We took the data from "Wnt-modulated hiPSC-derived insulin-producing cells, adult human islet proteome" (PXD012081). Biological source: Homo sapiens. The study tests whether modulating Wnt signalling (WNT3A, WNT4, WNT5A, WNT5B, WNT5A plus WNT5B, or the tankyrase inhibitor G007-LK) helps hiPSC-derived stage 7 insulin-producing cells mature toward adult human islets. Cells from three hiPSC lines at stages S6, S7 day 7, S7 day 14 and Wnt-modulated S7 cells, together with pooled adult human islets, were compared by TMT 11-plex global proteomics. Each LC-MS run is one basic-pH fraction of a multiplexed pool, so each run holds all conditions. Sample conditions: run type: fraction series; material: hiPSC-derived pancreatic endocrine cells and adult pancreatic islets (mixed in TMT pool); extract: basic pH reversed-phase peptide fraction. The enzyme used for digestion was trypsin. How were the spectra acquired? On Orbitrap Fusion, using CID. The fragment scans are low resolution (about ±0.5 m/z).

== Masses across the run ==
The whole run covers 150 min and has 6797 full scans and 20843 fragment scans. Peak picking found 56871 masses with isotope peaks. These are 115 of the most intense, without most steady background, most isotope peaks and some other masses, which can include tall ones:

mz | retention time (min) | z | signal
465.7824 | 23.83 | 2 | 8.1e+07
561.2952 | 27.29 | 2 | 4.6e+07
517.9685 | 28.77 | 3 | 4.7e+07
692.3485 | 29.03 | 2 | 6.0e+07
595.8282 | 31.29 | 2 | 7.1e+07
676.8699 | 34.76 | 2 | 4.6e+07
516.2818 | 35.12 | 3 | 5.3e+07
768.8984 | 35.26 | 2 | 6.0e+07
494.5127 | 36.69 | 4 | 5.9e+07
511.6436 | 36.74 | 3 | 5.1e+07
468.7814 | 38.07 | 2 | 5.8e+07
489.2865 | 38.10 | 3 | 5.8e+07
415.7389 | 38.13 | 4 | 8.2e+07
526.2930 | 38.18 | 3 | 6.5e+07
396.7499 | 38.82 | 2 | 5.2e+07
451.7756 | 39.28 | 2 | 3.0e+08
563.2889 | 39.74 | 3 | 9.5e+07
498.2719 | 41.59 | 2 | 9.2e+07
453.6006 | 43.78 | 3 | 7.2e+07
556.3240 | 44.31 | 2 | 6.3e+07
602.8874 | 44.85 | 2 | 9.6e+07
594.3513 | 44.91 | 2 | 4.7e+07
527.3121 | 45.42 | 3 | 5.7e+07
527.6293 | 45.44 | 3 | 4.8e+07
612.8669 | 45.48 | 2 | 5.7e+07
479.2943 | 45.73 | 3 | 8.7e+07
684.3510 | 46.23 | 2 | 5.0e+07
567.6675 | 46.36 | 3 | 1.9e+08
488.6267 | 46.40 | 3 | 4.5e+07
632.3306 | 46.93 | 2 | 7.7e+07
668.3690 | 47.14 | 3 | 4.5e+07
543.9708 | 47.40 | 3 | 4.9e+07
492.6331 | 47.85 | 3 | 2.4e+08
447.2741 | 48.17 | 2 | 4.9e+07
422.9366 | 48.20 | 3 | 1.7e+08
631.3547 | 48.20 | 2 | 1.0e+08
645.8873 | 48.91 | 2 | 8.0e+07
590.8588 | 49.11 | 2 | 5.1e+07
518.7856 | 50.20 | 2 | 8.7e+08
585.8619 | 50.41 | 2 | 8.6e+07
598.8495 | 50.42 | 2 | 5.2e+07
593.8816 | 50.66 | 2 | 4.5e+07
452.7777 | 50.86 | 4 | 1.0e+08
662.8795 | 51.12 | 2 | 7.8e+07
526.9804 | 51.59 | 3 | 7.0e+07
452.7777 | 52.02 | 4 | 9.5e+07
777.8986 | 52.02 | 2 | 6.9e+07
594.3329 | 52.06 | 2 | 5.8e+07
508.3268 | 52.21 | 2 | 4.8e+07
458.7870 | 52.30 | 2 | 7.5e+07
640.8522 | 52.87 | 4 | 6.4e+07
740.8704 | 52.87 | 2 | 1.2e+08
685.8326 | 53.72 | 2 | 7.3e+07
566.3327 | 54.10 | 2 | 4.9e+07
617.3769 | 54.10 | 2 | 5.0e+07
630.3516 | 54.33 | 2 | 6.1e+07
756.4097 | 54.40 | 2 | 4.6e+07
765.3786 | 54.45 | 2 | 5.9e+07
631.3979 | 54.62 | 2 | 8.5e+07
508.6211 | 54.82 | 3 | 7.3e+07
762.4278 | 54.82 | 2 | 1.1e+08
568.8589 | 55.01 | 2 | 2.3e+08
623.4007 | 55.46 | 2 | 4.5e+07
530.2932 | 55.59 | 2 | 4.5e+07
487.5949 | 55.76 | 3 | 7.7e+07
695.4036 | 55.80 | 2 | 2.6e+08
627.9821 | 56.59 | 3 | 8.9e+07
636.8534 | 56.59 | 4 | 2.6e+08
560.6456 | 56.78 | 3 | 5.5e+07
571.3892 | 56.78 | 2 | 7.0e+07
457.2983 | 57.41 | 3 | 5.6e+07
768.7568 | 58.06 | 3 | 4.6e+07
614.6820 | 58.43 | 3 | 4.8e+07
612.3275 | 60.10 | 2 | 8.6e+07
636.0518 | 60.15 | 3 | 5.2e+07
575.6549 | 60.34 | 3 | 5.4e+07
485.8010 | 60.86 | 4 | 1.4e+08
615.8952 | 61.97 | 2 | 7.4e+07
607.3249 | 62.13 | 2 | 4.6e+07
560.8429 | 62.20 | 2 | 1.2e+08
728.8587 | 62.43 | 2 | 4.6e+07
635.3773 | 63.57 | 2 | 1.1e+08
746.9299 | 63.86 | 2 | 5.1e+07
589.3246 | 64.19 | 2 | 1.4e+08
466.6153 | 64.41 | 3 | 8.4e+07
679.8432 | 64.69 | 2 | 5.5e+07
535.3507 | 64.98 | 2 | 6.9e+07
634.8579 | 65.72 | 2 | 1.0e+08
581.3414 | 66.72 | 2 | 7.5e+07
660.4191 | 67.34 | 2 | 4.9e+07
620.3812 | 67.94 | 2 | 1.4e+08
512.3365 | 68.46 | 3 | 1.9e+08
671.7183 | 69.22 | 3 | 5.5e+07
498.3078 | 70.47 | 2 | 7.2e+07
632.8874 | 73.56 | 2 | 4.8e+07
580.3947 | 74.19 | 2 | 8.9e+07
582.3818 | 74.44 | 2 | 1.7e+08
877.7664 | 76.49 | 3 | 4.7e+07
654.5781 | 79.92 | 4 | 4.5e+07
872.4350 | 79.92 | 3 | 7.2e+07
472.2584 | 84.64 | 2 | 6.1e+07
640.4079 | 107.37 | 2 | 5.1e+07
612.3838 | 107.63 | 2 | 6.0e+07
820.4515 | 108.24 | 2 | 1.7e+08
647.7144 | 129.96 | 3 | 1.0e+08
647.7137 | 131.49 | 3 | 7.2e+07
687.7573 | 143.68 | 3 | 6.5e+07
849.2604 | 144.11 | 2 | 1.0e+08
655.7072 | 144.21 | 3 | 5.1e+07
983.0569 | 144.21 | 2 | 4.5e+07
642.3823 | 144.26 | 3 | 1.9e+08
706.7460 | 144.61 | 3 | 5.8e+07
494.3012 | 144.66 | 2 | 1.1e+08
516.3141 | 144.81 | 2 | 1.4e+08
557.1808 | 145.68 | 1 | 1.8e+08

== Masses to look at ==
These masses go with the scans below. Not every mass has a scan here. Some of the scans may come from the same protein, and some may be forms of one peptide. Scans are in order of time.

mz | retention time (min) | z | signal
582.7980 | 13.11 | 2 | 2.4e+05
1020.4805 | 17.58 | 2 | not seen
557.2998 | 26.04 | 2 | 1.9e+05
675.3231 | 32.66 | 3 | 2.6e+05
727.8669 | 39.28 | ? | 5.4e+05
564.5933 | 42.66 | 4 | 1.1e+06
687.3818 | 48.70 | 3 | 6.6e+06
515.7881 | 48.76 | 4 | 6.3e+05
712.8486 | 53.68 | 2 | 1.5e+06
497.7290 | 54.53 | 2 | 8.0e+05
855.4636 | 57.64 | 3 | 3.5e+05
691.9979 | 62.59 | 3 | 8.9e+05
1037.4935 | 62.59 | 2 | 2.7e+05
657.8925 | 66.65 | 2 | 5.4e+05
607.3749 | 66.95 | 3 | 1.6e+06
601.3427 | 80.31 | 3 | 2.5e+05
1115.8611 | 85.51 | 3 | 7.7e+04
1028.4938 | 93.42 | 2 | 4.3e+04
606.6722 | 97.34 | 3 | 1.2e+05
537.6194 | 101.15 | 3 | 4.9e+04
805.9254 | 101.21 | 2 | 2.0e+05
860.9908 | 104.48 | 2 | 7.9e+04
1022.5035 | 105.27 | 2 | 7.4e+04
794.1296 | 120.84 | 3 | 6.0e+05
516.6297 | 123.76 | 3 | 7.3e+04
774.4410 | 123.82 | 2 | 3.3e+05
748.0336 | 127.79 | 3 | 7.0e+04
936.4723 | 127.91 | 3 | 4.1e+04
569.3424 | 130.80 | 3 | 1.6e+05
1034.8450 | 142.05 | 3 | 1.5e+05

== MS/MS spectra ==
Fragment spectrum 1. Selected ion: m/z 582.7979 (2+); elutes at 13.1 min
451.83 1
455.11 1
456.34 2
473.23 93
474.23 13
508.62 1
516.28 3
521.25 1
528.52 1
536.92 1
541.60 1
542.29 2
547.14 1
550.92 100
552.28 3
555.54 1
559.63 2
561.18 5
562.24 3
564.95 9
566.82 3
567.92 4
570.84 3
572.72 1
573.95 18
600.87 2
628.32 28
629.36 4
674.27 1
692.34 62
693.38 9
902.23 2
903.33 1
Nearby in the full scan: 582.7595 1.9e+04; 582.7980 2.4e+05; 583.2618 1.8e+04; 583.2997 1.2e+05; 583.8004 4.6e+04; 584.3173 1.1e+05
Call: (tmt)-TM(ox)VDPNSR
ID confidence: fairly confident, 90%
Fragment matches: 473.23 is y4, 692.34 is b4, 573.95 is precursor-H2O²⁺, 474.23 is y4 iso1, 693.38 is b4 iso1, 456.34 is y4-NH3

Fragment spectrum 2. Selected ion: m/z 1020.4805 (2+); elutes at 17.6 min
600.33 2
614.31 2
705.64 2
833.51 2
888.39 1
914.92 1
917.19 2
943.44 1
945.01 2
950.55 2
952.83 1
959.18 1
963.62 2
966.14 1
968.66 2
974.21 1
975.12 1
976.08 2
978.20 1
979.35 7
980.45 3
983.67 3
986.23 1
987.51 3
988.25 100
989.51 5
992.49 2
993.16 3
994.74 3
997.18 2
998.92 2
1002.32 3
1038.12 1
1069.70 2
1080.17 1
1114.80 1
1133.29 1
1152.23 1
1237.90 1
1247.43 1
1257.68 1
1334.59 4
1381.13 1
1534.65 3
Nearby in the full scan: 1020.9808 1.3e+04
Call: (tmt)-M(ox)ETVSNASSSSNPSSPGR
ID confidence: fairly confident, 90%
Fragment matches: 1334.59 is y14, 1534.65 is y16

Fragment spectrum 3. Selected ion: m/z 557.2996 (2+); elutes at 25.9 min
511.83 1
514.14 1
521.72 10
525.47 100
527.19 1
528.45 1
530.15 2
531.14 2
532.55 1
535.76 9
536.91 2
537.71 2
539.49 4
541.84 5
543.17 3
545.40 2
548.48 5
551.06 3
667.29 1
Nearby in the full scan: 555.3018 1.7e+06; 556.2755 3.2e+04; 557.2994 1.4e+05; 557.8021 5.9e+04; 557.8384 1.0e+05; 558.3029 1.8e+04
Call: (tmt)-GIYAM(ox)ASR
ID confidence: tentative, 60%
Other contenders: something else - tentative, 40%
Fragment matches: 548.48 is precursor-H2O²⁺, 545.40 is b3-H2O

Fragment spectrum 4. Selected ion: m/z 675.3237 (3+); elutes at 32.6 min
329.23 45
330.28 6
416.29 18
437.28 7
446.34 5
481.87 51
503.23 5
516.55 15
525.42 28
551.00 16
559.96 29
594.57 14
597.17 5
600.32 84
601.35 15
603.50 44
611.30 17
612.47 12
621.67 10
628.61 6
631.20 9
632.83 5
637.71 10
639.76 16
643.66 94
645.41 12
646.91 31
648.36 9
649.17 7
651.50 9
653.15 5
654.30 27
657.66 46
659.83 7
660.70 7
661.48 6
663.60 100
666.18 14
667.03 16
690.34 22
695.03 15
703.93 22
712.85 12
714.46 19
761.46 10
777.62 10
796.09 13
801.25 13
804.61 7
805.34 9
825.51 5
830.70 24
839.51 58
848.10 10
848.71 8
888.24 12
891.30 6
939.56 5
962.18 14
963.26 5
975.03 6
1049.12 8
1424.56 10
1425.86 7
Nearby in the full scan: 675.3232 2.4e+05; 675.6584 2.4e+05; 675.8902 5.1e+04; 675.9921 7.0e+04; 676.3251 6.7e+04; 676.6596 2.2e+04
Call: (tmt)-METVSNASSSSNPSSPGR
ID confidence: confident, 99%
Fragment matches: 600.32 is y6, 839.51 is b15-H2O²⁺, 481.87 is b7²⁺, 329.23 is y3, 603.50 is b10-H2O²⁺, 646.91 is b11-H2O²⁺, 559.96 is b9-H2O²⁺, 525.42 is b8²⁺, 703.93 is b12-H2O²⁺, 690.34 is b4, 714.46 is y7, 416.29 is y4, 601.35 is y6 iso1, 796.09 is b14-H2O²⁺, 712.85 is b12²⁺, 1424.56 is b12, 761.46 is b13²⁺, 805.34 is b14²⁺, 848.71 is b15²⁺, 446.34 is b6²⁺, 503.23 is y5

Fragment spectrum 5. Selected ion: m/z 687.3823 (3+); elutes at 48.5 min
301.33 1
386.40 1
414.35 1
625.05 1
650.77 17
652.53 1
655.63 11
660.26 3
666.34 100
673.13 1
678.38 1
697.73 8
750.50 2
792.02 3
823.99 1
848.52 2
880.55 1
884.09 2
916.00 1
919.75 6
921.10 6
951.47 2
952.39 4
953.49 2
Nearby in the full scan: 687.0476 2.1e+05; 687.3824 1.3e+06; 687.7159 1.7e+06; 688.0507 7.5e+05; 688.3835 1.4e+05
Call: (tmt)-AIM(ox)GSGK(tmt)EDYTGK(tmt)
ID confidence: fairly confident, 90%
Fragment matches: 697.73 is y4

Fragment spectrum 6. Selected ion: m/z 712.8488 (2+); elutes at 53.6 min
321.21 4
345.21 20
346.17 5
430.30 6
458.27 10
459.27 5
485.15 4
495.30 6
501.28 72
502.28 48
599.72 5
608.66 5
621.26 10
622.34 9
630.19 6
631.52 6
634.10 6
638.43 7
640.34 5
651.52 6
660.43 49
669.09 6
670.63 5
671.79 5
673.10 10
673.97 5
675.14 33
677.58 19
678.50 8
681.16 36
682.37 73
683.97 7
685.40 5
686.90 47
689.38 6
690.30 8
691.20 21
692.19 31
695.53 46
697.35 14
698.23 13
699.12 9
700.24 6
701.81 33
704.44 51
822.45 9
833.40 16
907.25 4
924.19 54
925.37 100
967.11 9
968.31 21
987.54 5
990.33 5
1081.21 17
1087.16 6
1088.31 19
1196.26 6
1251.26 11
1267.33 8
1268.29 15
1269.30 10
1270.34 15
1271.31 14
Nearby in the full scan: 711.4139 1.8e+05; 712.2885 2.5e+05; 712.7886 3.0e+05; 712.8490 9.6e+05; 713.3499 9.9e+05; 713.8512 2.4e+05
Call: (tmt)-DIYSTDYYR
ID confidence: fairly confident, 90%
Fragment matches: 501.28 is y3, 345.21 is b1, 621.26 is b3, 458.27 is b2, 690.30 is b4-H2O, 430.30 is a2, 321.21 is y2-NH3

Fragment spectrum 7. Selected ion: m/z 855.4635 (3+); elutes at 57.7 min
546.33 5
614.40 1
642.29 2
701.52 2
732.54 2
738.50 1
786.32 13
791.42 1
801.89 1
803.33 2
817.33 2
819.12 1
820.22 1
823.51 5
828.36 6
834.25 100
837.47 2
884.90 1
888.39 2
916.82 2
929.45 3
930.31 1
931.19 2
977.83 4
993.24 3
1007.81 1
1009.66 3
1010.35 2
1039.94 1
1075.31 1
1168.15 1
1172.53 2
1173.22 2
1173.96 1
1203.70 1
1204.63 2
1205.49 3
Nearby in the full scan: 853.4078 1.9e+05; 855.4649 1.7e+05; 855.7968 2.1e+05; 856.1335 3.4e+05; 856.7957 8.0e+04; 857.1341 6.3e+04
Call: (tmt)-GQAGVM(ox)GFP(ox)GP(ox)K(tmt)GAAGEP(ox)GK(tmt)
ID confidence: leaning, 75%
Other contenders: something else - doubtful, 25%
Fragment matches: 786.32 is y12²⁺ or y6-NH3, 828.36 is b7-H2O, 546.33 is y3, 993.24 is b8, 817.33 is b12²⁺, 888.39 is y14²⁺, 803.33 is y6

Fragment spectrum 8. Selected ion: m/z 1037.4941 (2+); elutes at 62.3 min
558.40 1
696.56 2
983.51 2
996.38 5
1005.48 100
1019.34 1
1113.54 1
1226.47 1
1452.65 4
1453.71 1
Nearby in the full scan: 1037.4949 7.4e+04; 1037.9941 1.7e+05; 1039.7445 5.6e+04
Call: (tmt)-TSGM(ox)PEIC(cam)QEYSGTLR
ID confidence: fairly confident, 90%
Fragment matches: 1452.65 is y12, 1453.71 is y12 iso1

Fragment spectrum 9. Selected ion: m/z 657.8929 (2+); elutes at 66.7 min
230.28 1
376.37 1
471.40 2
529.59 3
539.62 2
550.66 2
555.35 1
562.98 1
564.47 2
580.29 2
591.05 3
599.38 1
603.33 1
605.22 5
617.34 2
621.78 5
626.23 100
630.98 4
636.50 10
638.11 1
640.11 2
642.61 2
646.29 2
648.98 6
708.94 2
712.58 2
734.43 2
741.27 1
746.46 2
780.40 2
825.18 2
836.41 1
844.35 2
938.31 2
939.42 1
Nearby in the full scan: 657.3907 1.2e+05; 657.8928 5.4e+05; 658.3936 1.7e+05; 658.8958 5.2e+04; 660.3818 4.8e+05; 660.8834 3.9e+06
Call: (tmt)-M(ox)LLLQPQAR
ID confidence: fairly confident, 90%
Fragment matches: 648.98 is precursor-H2O²⁺, 825.18 is y7, 844.35 is b5

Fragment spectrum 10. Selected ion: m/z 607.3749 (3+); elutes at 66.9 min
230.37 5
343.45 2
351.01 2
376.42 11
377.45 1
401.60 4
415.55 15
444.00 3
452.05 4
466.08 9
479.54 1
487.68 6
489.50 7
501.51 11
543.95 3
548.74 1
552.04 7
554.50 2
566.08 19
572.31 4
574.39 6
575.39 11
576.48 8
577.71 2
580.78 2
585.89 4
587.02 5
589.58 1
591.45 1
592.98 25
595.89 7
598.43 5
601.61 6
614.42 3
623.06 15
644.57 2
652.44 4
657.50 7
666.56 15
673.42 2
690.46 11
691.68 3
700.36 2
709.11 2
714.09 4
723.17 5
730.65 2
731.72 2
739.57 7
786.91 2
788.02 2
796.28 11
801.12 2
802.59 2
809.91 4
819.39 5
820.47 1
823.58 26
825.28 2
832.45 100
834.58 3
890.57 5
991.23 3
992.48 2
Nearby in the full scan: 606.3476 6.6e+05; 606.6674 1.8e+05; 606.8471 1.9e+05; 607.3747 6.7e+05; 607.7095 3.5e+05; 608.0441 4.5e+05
Call: (tmt)-LK(tmt)ETAENSLK(tmt)
ID confidence: confident, 99%
Fragment matches: 566.08 is b6²⁺, 623.06 is b7²⁺, 415.55 is b3²⁺, 666.56 is b8²⁺, 501.51 is b5²⁺, 690.46 is y4, 376.42 is y1, 466.08 is b4²⁺, 489.50 is y2, 739.57 is y9²⁺, 723.17 is b9²⁺, 890.57 is y6, 377.45 is y1 iso1

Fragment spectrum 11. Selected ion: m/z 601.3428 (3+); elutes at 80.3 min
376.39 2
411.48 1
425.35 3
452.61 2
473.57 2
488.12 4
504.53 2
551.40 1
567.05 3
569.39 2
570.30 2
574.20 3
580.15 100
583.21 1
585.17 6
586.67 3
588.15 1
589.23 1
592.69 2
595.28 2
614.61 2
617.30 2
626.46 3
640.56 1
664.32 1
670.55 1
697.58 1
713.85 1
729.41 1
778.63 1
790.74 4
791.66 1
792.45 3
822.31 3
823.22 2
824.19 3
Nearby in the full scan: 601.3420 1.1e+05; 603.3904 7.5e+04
Call: (tmt)-DK(tmt)FPGEFM(ox)K(tmt)
ID confidence: fairly confident, 90%
Fragment matches: 567.05 is b6²⁺, 425.35 is b3²⁺, 376.39 is y1

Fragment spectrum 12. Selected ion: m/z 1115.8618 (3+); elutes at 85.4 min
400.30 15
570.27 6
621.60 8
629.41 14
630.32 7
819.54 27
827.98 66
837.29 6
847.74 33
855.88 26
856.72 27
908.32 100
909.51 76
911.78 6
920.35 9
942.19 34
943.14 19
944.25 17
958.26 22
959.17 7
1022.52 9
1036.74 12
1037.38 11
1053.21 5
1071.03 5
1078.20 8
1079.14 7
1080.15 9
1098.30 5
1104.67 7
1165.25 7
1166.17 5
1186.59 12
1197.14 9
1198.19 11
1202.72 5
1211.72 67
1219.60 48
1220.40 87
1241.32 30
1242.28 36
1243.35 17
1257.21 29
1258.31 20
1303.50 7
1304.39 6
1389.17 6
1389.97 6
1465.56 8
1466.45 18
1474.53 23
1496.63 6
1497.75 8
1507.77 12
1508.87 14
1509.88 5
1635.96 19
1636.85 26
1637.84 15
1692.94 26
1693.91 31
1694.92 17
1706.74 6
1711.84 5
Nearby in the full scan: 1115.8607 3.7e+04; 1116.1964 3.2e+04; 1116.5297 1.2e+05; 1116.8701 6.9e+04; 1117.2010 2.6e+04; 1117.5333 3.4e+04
Call: (tmt)-GLP(ox)GPP(ox)GAP(ox)GPQGFQGP(ox)P(ox)GEP(ox)GEPGASGPM(ox)GPR
ID confidence: doubtful, 25%
Other contenders: (tmt)-GLP(ox)GP(ox)PGAP(ox)GPQGFQGPP(ox)GEP(ox)GEP(ox)GASGPM(ox)GPR - doubtful, 5%; something else - leaning, 70%
Fragment matches (best match): 908.32 is b8, 1219.60 is y25²⁺, 1242.28 is b24-H2O²⁺, 942.19 is y10, 1693.91 is b16 iso1, 1241.32 is y13, 1692.94 is b16, 855.88 is y18²⁺, 943.14 is y10 iso1, 400.30 is b2, 1508.87 is b30²⁺, 1507.77 is b14, 920.35 is y19²⁺, 1078.20 is b10, 1303.50 is b12, 570.27 is b4, 837.29 is b7, 1304.39 is b12 iso1, 1202.72 is b23²⁺

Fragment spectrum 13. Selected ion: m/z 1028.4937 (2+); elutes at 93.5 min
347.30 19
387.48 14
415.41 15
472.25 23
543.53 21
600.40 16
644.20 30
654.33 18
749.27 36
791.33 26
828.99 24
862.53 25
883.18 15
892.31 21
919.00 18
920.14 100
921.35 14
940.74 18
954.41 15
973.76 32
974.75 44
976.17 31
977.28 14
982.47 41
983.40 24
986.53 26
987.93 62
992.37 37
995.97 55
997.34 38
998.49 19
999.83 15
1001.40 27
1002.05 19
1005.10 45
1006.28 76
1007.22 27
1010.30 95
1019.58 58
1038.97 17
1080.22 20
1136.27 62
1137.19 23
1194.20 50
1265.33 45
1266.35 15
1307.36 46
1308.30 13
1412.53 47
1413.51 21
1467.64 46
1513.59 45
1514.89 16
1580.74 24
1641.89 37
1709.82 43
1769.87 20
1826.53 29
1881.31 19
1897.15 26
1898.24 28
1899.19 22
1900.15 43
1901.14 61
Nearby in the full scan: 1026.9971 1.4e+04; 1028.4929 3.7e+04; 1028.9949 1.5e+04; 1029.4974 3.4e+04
Call: (tmt)-GGAGATFEC(cam)NIC(cam)LETAR
ID confidence: confident, 99%
Fragment matches: 920.14 is b8, 1136.27 is y9, 1019.58 is precursor-H2O²⁺, 1194.20 is b10, 1412.53 is y11, 1307.36 is b11, 1467.64 is b12, 1265.33 is y10, 1513.59 is y12, 1709.82 is b14, 1641.89 is y14, 749.27 is y6, 976.17 is y8, 644.20 is b6, 791.33 is b7, 862.53 is y7, 1580.74 is b13, 472.25 is b4, 1137.19 is y9 iso1, 892.31 is a8, 1413.51 is y11 iso1, 1080.22 is b9, 1769.87 is y16, 347.30 is y3, 1266.35 is y10 iso1, 977.28 is y8 iso1, 1308.30 is b11 iso1

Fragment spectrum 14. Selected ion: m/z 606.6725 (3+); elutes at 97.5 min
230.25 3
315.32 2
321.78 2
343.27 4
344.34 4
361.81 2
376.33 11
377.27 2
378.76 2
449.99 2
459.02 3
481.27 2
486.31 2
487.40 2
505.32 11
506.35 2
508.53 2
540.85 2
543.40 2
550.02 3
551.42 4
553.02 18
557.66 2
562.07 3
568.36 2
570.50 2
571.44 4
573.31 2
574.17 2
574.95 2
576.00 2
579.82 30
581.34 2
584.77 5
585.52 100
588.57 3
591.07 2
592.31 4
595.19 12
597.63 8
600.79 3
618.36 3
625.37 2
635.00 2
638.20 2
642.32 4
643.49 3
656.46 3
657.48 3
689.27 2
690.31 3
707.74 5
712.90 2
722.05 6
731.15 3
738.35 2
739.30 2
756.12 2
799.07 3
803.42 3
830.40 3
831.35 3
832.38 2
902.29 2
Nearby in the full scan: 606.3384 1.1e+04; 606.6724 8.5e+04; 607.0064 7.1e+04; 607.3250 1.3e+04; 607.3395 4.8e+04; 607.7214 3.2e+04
Call: (tmt)-LLSLM(ox)VC(cam)NHEK(tmt)
ID confidence: confident, 99%
Fragment matches: 579.82 is b8-H2O²⁺, 505.32 is y2, 376.33 is y1, 722.05 is b10²⁺, 343.27 is b1, 642.32 is y3, 657.48 is b9²⁺, 803.42 is b5, 656.46 is b4, 506.35 is y2 iso1, 543.40 is b3, 377.27 is y1 iso1

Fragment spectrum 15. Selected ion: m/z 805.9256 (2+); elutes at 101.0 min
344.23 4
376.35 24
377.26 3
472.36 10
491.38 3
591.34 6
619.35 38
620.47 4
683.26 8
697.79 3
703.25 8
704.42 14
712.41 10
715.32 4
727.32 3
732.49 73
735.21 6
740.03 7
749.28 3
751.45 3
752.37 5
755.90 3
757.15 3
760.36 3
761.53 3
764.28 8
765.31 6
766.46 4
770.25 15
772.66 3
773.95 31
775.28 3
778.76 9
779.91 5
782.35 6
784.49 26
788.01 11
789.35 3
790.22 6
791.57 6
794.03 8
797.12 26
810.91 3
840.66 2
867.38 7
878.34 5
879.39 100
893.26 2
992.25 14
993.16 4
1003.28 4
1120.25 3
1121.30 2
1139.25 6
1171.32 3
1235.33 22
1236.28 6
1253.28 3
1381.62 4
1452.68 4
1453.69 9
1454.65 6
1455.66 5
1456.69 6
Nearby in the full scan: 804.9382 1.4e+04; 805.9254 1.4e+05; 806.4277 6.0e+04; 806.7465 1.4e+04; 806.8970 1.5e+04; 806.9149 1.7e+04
Call: (tmt)-NQFIPC(cam)MDK(tmt)
ID confidence: confident, 99%
Fragment matches: 879.39 is y5, 732.49 is b4, 619.35 is b3, 797.12 is precursor-H2O²⁺, 376.35 is y1, 1235.33 is b8, 704.42 is a4, 992.25 is y6, 472.36 is b2, 764.28 is y4-H2O, 782.35 is y4, 591.34 is a3, 1236.28 is b8 iso1, 620.47 is b3 iso1, 715.32 is b4-NH3, 993.16 is y6 iso1, 344.23 is b1, 491.38 is y2, 377.26 is y1 iso1

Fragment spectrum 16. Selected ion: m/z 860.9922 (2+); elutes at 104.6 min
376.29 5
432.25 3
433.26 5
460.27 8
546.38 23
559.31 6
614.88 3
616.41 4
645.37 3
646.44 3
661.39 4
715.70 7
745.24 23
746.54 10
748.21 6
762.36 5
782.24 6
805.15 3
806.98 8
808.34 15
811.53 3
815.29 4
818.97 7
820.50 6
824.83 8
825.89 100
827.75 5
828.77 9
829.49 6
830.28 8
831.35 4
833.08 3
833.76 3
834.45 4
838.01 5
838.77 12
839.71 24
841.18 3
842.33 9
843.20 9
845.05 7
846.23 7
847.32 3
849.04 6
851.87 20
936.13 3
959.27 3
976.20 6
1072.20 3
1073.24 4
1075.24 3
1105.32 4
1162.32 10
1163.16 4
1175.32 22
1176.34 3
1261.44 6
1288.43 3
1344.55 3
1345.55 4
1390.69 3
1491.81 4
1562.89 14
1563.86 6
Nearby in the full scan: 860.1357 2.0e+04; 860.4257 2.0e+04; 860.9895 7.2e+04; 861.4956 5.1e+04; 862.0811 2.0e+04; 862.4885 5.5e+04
Call: (tmt)-TEVGEITTDLGK(tmt)
ID confidence: confident, 99%
Fragment matches: 546.38 is y3, 745.24 is b5, 1175.32 is b9, 851.87 is precursor-H2O²⁺, 1162.32 is y9, 460.27 is b2, 830.28 is a6, 559.31 is b3, 762.36 is y5, 376.29 is y1, 433.26 is y2, 616.41 is b4, 1345.55 is b11, 661.39 is y4, 1163.16 is y9 iso1, 1176.34 is b9 iso1, 1390.69 is y11, 1288.43 is b10

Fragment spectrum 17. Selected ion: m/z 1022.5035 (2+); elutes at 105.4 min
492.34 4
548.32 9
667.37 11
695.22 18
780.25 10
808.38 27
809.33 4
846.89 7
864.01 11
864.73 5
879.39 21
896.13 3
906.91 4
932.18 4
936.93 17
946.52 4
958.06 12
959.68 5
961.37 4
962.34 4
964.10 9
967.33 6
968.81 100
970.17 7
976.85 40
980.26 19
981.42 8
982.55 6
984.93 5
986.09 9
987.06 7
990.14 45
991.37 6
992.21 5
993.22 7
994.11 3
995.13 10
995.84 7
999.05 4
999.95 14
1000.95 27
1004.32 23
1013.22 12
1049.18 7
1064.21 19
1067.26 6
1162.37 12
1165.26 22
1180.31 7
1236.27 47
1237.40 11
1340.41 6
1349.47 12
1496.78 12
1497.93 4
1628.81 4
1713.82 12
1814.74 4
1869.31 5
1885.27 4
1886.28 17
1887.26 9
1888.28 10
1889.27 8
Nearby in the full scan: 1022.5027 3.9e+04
Call: (tmt)-TGC(cam)FIATSIC(cam)C(cam)QQLR
ID confidence: confident, 99%
Fragment matches: 1236.27 is y10, 808.38 is b5, 1165.26 is y9, 879.39 is b6, 980.26 is b7, 1064.21 is y8, 695.22 is b4, 1162.37 is b9-H2O, 1713.82 is y14, 1013.22 is precursor-H2O²⁺, 1349.47 is y11, 1496.78 is y12, 1237.40 is y10 iso1, 864.01 is y6, 780.25 is a5, 548.32 is b3, 981.42 is b7 iso1, 1180.31 is b9, 1049.18 is b8-H2O, 1067.26 is b8, 1340.41 is b10, 809.33 is b5 iso1, 1628.81 is b12, 1497.93 is y12 iso1

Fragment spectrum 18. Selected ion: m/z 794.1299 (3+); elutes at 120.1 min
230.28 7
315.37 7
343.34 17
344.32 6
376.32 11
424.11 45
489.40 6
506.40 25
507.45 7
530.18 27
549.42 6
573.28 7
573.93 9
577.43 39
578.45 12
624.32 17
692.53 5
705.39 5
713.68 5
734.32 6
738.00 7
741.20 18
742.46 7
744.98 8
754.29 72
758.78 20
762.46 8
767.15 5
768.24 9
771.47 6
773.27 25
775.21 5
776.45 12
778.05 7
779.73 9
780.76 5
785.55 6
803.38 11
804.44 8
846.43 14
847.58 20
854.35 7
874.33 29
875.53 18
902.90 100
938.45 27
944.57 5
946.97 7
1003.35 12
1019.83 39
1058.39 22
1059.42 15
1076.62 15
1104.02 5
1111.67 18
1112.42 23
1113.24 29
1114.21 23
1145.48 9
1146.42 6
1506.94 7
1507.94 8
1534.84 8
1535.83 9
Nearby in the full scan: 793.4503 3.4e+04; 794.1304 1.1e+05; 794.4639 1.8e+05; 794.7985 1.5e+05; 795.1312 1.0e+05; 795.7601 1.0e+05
Call: (tmt)-IYAPEAPYTSPDK(tmt)LK(tmt)
ID confidence: confident, 99%
Fragment matches: 902.90 is y12²⁺, 754.29 is y9²⁺, 424.11 is y3²⁺, 577.43 is b3, 1019.83 is y14²⁺, 874.33 is b6, 530.18 is y5²⁺, 506.40 is b2, 758.78 is b12-H2O²⁺, 875.53 is b6 iso1, 343.34 is b1, 624.32 is y7²⁺, 846.43 is y3 or a6, 578.45 is b3 iso1, 1003.35 is b14²⁺, 803.38 is b5, 376.32 is y1, 768.24 is b12²⁺, 1535.83 is b12 iso1, 1145.48 is y6, 744.98 is y9-H2O²⁺, 1534.84 is b12, 1507.94 is y9 iso1, 507.45 is b2 iso1, 315.37 is a1, 1506.94 is y9, 854.35 is y11²⁺, 573.28 is y6²⁺, 1146.42 is y6 iso1, 785.55 is b5-H2O, 489.40 is y2, 549.42 is a3, 705.39 is y8²⁺, 944.57 is y4-NH3

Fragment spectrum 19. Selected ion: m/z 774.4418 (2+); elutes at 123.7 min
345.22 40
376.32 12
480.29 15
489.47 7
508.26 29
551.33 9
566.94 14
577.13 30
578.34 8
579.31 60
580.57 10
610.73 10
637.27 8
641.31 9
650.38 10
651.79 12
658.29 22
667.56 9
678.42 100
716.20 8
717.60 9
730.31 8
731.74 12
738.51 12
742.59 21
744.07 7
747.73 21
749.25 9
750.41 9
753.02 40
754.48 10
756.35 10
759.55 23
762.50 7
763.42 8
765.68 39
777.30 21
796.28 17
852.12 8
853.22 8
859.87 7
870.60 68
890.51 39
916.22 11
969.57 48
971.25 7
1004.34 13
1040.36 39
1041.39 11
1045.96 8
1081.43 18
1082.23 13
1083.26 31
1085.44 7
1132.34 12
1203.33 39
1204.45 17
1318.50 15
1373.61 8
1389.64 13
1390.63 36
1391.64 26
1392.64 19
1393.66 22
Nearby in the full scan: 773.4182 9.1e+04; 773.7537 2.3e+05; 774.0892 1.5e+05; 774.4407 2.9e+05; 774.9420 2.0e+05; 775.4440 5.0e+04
Call: (tmt)-DYAVVLNQLGAR
ID confidence: confident, 99%
Fragment matches: 678.42 is b4, 870.60 is y8, 579.31 is b3, 969.57 is y9, 345.22 is b1, 765.68 is precursor-H2O²⁺, 1203.33 is y11, 1040.36 is y10, 890.51 is b6, 508.26 is b2, 759.55 is b5-H2O, 658.29 is y6, 777.30 is b5, 1204.45 is y11 iso1, 480.29 is a2, 1041.39 is y10 iso1, 754.48 is y7-NH3, 650.38 is a4, 551.33 is a3, 641.31 is y6-NH3, 1373.61 is b11

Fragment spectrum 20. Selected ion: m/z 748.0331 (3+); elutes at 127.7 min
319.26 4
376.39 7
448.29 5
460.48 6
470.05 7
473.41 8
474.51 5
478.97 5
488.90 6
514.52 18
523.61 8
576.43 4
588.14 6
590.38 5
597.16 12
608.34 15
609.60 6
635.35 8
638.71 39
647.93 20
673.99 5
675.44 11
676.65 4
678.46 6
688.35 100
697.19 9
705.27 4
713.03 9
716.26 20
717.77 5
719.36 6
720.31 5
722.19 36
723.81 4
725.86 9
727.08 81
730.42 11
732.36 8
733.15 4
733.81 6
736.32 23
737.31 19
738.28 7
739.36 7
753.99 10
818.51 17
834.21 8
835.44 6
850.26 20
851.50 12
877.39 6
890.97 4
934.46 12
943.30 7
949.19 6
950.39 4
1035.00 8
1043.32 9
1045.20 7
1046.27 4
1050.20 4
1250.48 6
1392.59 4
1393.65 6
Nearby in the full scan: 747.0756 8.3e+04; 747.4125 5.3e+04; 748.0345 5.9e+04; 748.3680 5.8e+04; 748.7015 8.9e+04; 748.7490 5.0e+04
Call: (tmt)-SVDGSPTTAFTVLEC(cam)EGSR
ID confidence: confident, 99%
Fragment matches: 688.35 is b12-H2O²⁺, 727.08 is y13-H2O²⁺, 638.71 is b11-H2O²⁺, 736.32 is y13²⁺, 850.26 is y7, 514.52 is b9-H2O²⁺, 608.34 is y5, 597.16 is b10²⁺, 675.44 is b5, 697.19 is b12²⁺, 719.36 is y6-H2O, 448.29 is y4, 319.26 is y3, 1392.59 is b12

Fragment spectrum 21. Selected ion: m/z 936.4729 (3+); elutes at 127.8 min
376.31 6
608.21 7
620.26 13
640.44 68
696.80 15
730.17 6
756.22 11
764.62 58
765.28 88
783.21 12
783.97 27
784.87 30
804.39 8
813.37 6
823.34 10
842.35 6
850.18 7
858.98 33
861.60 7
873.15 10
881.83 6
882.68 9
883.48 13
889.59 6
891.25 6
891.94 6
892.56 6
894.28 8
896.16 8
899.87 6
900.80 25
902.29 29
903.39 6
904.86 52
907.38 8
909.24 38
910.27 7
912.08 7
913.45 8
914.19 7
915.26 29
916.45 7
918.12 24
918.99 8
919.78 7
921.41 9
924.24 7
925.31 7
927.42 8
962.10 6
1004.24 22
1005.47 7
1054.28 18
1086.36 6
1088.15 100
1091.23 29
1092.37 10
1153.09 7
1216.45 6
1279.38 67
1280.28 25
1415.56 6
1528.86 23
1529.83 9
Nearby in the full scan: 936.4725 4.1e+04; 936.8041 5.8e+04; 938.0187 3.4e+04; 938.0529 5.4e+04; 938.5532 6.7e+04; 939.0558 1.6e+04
Call: (tmt)-SSDTPSSLSPLNLPGAGSEM(ox)EEK(tmt)
ID confidence: fairly confident, 90%
Fragment matches: 765.28 is b13²⁺, 640.44 is y10²⁺, 1279.38 is y10, 858.98 is y14²⁺, 902.29 is y15²⁺, 1091.23 is b9, 1280.28 is y10 iso1, 1528.86 is b13, 1004.24 is b8, 1054.28 is y7, 696.80 is y11²⁺, 620.26 is b4, 756.22 is b13-H2O²⁺ or b13-NH3²⁺, 873.15 is b7-H2O, 1092.37 is b9 iso1, 1529.83 is b13 iso1, 813.37 is b14²⁺, 1415.56 is b12, 891.25 is b7, 1216.45 is b22²⁺

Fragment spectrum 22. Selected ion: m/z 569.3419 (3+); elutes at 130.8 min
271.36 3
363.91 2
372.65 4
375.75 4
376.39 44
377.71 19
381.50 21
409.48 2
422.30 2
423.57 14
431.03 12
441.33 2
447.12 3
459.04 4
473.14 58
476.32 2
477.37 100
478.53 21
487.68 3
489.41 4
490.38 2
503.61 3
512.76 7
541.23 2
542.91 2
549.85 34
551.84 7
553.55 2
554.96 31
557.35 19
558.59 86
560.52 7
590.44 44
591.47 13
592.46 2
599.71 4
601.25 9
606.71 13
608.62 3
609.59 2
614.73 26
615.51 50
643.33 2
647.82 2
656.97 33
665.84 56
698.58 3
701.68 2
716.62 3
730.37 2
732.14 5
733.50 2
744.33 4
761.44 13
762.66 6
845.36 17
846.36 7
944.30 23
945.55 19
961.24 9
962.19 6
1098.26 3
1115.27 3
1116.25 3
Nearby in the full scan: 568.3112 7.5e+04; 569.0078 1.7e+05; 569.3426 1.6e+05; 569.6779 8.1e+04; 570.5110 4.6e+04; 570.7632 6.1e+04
Call: (tmt)-FMPRVEIVQ(deam)K(tmt)
ID confidence: doubtful, 35%
Other contenders: (tmt)-FMPRVEIVQK(tmt) selected as M+1 - doubtful, 10%; something else - tentative, 55%
Fragment matches (best match): 473.14 is y6²⁺, 665.84 is b9²⁺ or y9²⁺, 376.39 is y1, 381.50 is b4²⁺, 945.55 is y6, 423.57 is y5²⁺, 761.44 is b4, 431.03 is b5²⁺, 601.25 is b8²⁺

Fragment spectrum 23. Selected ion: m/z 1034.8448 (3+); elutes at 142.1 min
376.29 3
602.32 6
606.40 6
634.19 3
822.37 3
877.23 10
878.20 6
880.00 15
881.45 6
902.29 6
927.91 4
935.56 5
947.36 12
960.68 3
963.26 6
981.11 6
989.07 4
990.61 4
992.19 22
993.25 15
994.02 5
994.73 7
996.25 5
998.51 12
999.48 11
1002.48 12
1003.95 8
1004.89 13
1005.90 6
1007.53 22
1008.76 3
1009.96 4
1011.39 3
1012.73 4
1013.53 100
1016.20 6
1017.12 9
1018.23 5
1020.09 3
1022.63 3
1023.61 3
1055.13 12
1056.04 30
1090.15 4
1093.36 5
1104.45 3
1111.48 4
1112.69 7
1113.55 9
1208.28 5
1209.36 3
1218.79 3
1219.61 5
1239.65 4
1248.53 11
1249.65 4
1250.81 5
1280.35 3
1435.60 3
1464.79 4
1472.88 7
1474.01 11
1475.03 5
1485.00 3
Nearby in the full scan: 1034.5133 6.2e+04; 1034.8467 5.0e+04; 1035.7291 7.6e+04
Call: (tmt)-IC(cam)VC(cam)DN(deam)GK(tmt)VLC(cam)DDVIC(cam)DETK(tmt) selected as M+1
ID confidence: tentative, 60%
Other contenders: something else - tentative, 40%
Fragment matches: 1056.04 is y14²⁺, 992.19 is b6, 993.25 is b6 iso1, 1004.89 is b13²⁺, 947.36 is b12²⁺, 1248.53 is b17²⁺, 877.23 is b5, 1113.55 is y15²⁺, 881.45 is y5, 606.40 is y3, 602.32 is b3, 878.20 is b5 iso1, 1250.81 is y17²⁺, 376.29 is y1

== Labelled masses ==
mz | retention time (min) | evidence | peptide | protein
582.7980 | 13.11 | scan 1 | (tmt)-TM(ox)VDPNSR | PARVA
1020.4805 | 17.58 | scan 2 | (tmt)-M(ox)ETVSNASSSSNPSSPGR | PDS5B
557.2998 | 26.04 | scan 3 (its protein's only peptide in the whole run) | (tmt)-GIYAM(ox)ASR (uncertain) | KIF2C, if the peptide is right (rests on one peptide)
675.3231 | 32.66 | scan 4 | (tmt)-METVSNASSSSNPSSPGR | PDS5B
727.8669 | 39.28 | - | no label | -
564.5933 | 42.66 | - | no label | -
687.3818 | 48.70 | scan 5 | (tmt)-AIM(ox)GSGK(tmt)EDYTGK(tmt) | SMS
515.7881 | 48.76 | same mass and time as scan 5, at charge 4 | (tmt)-AIM(ox)GSGK(tmt)EDYTGK(tmt) | SMS
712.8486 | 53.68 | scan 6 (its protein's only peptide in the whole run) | (tmt)-DIYSTDYYR | NTRK1 (rests on one peptide)
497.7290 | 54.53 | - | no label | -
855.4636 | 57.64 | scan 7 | (tmt)-GQAGVM(ox)GFP(ox)GP(ox)K(tmt)GAAGEP(ox)GK(tmt) (uncertain) | COL1A1, if the peptide is right
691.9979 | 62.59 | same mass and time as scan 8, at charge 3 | (tmt)-TSGM(ox)PEIC(cam)QEYSGTLR | DSG1, a contaminant
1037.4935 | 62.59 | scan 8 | (tmt)-TSGM(ox)PEIC(cam)QEYSGTLR | DSG1, a contaminant
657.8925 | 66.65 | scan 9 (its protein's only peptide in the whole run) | (tmt)-M(ox)LLLQPQAR | SEMA4B (rests on one peptide)
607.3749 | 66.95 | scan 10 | (tmt)-LK(tmt)ETAENSLK(tmt) | HSPH1
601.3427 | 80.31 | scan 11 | (tmt)-DK(tmt)FPGEFM(ox)K(tmt) | SUPT16H
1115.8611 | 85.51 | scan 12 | (tmt)-GLP(ox)GPP(ox)GAP(ox)GPQGFQGP(ox)P(ox)GEP(ox)GEPGASGPM(ox)GPR (only a guess) | COL1A1, if the peptide is right
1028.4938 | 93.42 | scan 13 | (tmt)-GGAGATFEC(cam)NIC(cam)LETAR | RNF5
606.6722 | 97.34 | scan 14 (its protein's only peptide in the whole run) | (tmt)-LLSLM(ox)VC(cam)NHEK(tmt) | NF1 (rests on one peptide)
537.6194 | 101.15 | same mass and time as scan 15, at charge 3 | (tmt)-NQFIPC(cam)MDK(tmt) | TRRAP
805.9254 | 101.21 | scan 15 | (tmt)-NQFIPC(cam)MDK(tmt) | TRRAP
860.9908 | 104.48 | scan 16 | (tmt)-TEVGEITTDLGK(tmt) | SUPT16H
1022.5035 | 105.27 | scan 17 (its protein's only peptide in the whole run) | (tmt)-TGC(cam)FIATSIC(cam)C(cam)QQLR | PTPN5 (rests on one peptide)
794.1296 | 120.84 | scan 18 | (tmt)-IYAPEAPYTSPDK(tmt)LK(tmt) | PDS5B
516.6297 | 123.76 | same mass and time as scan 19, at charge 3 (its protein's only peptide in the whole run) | (tmt)-DYAVVLNQLGAR | CUL7 (rests on one peptide)
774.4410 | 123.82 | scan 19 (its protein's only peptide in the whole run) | (tmt)-DYAVVLNQLGAR | CUL7 (rests on one peptide)
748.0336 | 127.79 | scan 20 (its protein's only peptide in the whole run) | (tmt)-SVDGSPTTAFTVLEC(cam)EGSR | SHKBP1 (rests on one peptide)
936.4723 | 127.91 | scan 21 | (tmt)-SSDTPSSLSPLNLPGAGSEM(ox)EEK(tmt) | CRACD
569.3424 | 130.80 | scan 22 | (tmt)-FMPRVEIVQ(deam)K(tmt) (only a guess) | TRRAP, if the peptide is right
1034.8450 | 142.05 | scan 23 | (tmt)-IC(cam)VC(cam)DN(deam)GK(tmt)VLC(cam)DDVIC(cam)DETK(tmt) selected as M+1 (uncertain) | COL1A1, if the peptide is right

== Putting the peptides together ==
- Scans 2, 4 and 18: 2 peptides of Sister chromatid cohesion protein PDS5 homolog B (PDS5B, Q9NTI5). These scans cover residues 90-104 and 1152-1169 of its 1447 residues.
- Scans 11 and 16: 2 peptides of FACT complex subunit SPT16 (SUPT16H, Q9Y5B9). These scans cover residues 140-148 and 742-753 of its 1047 residues.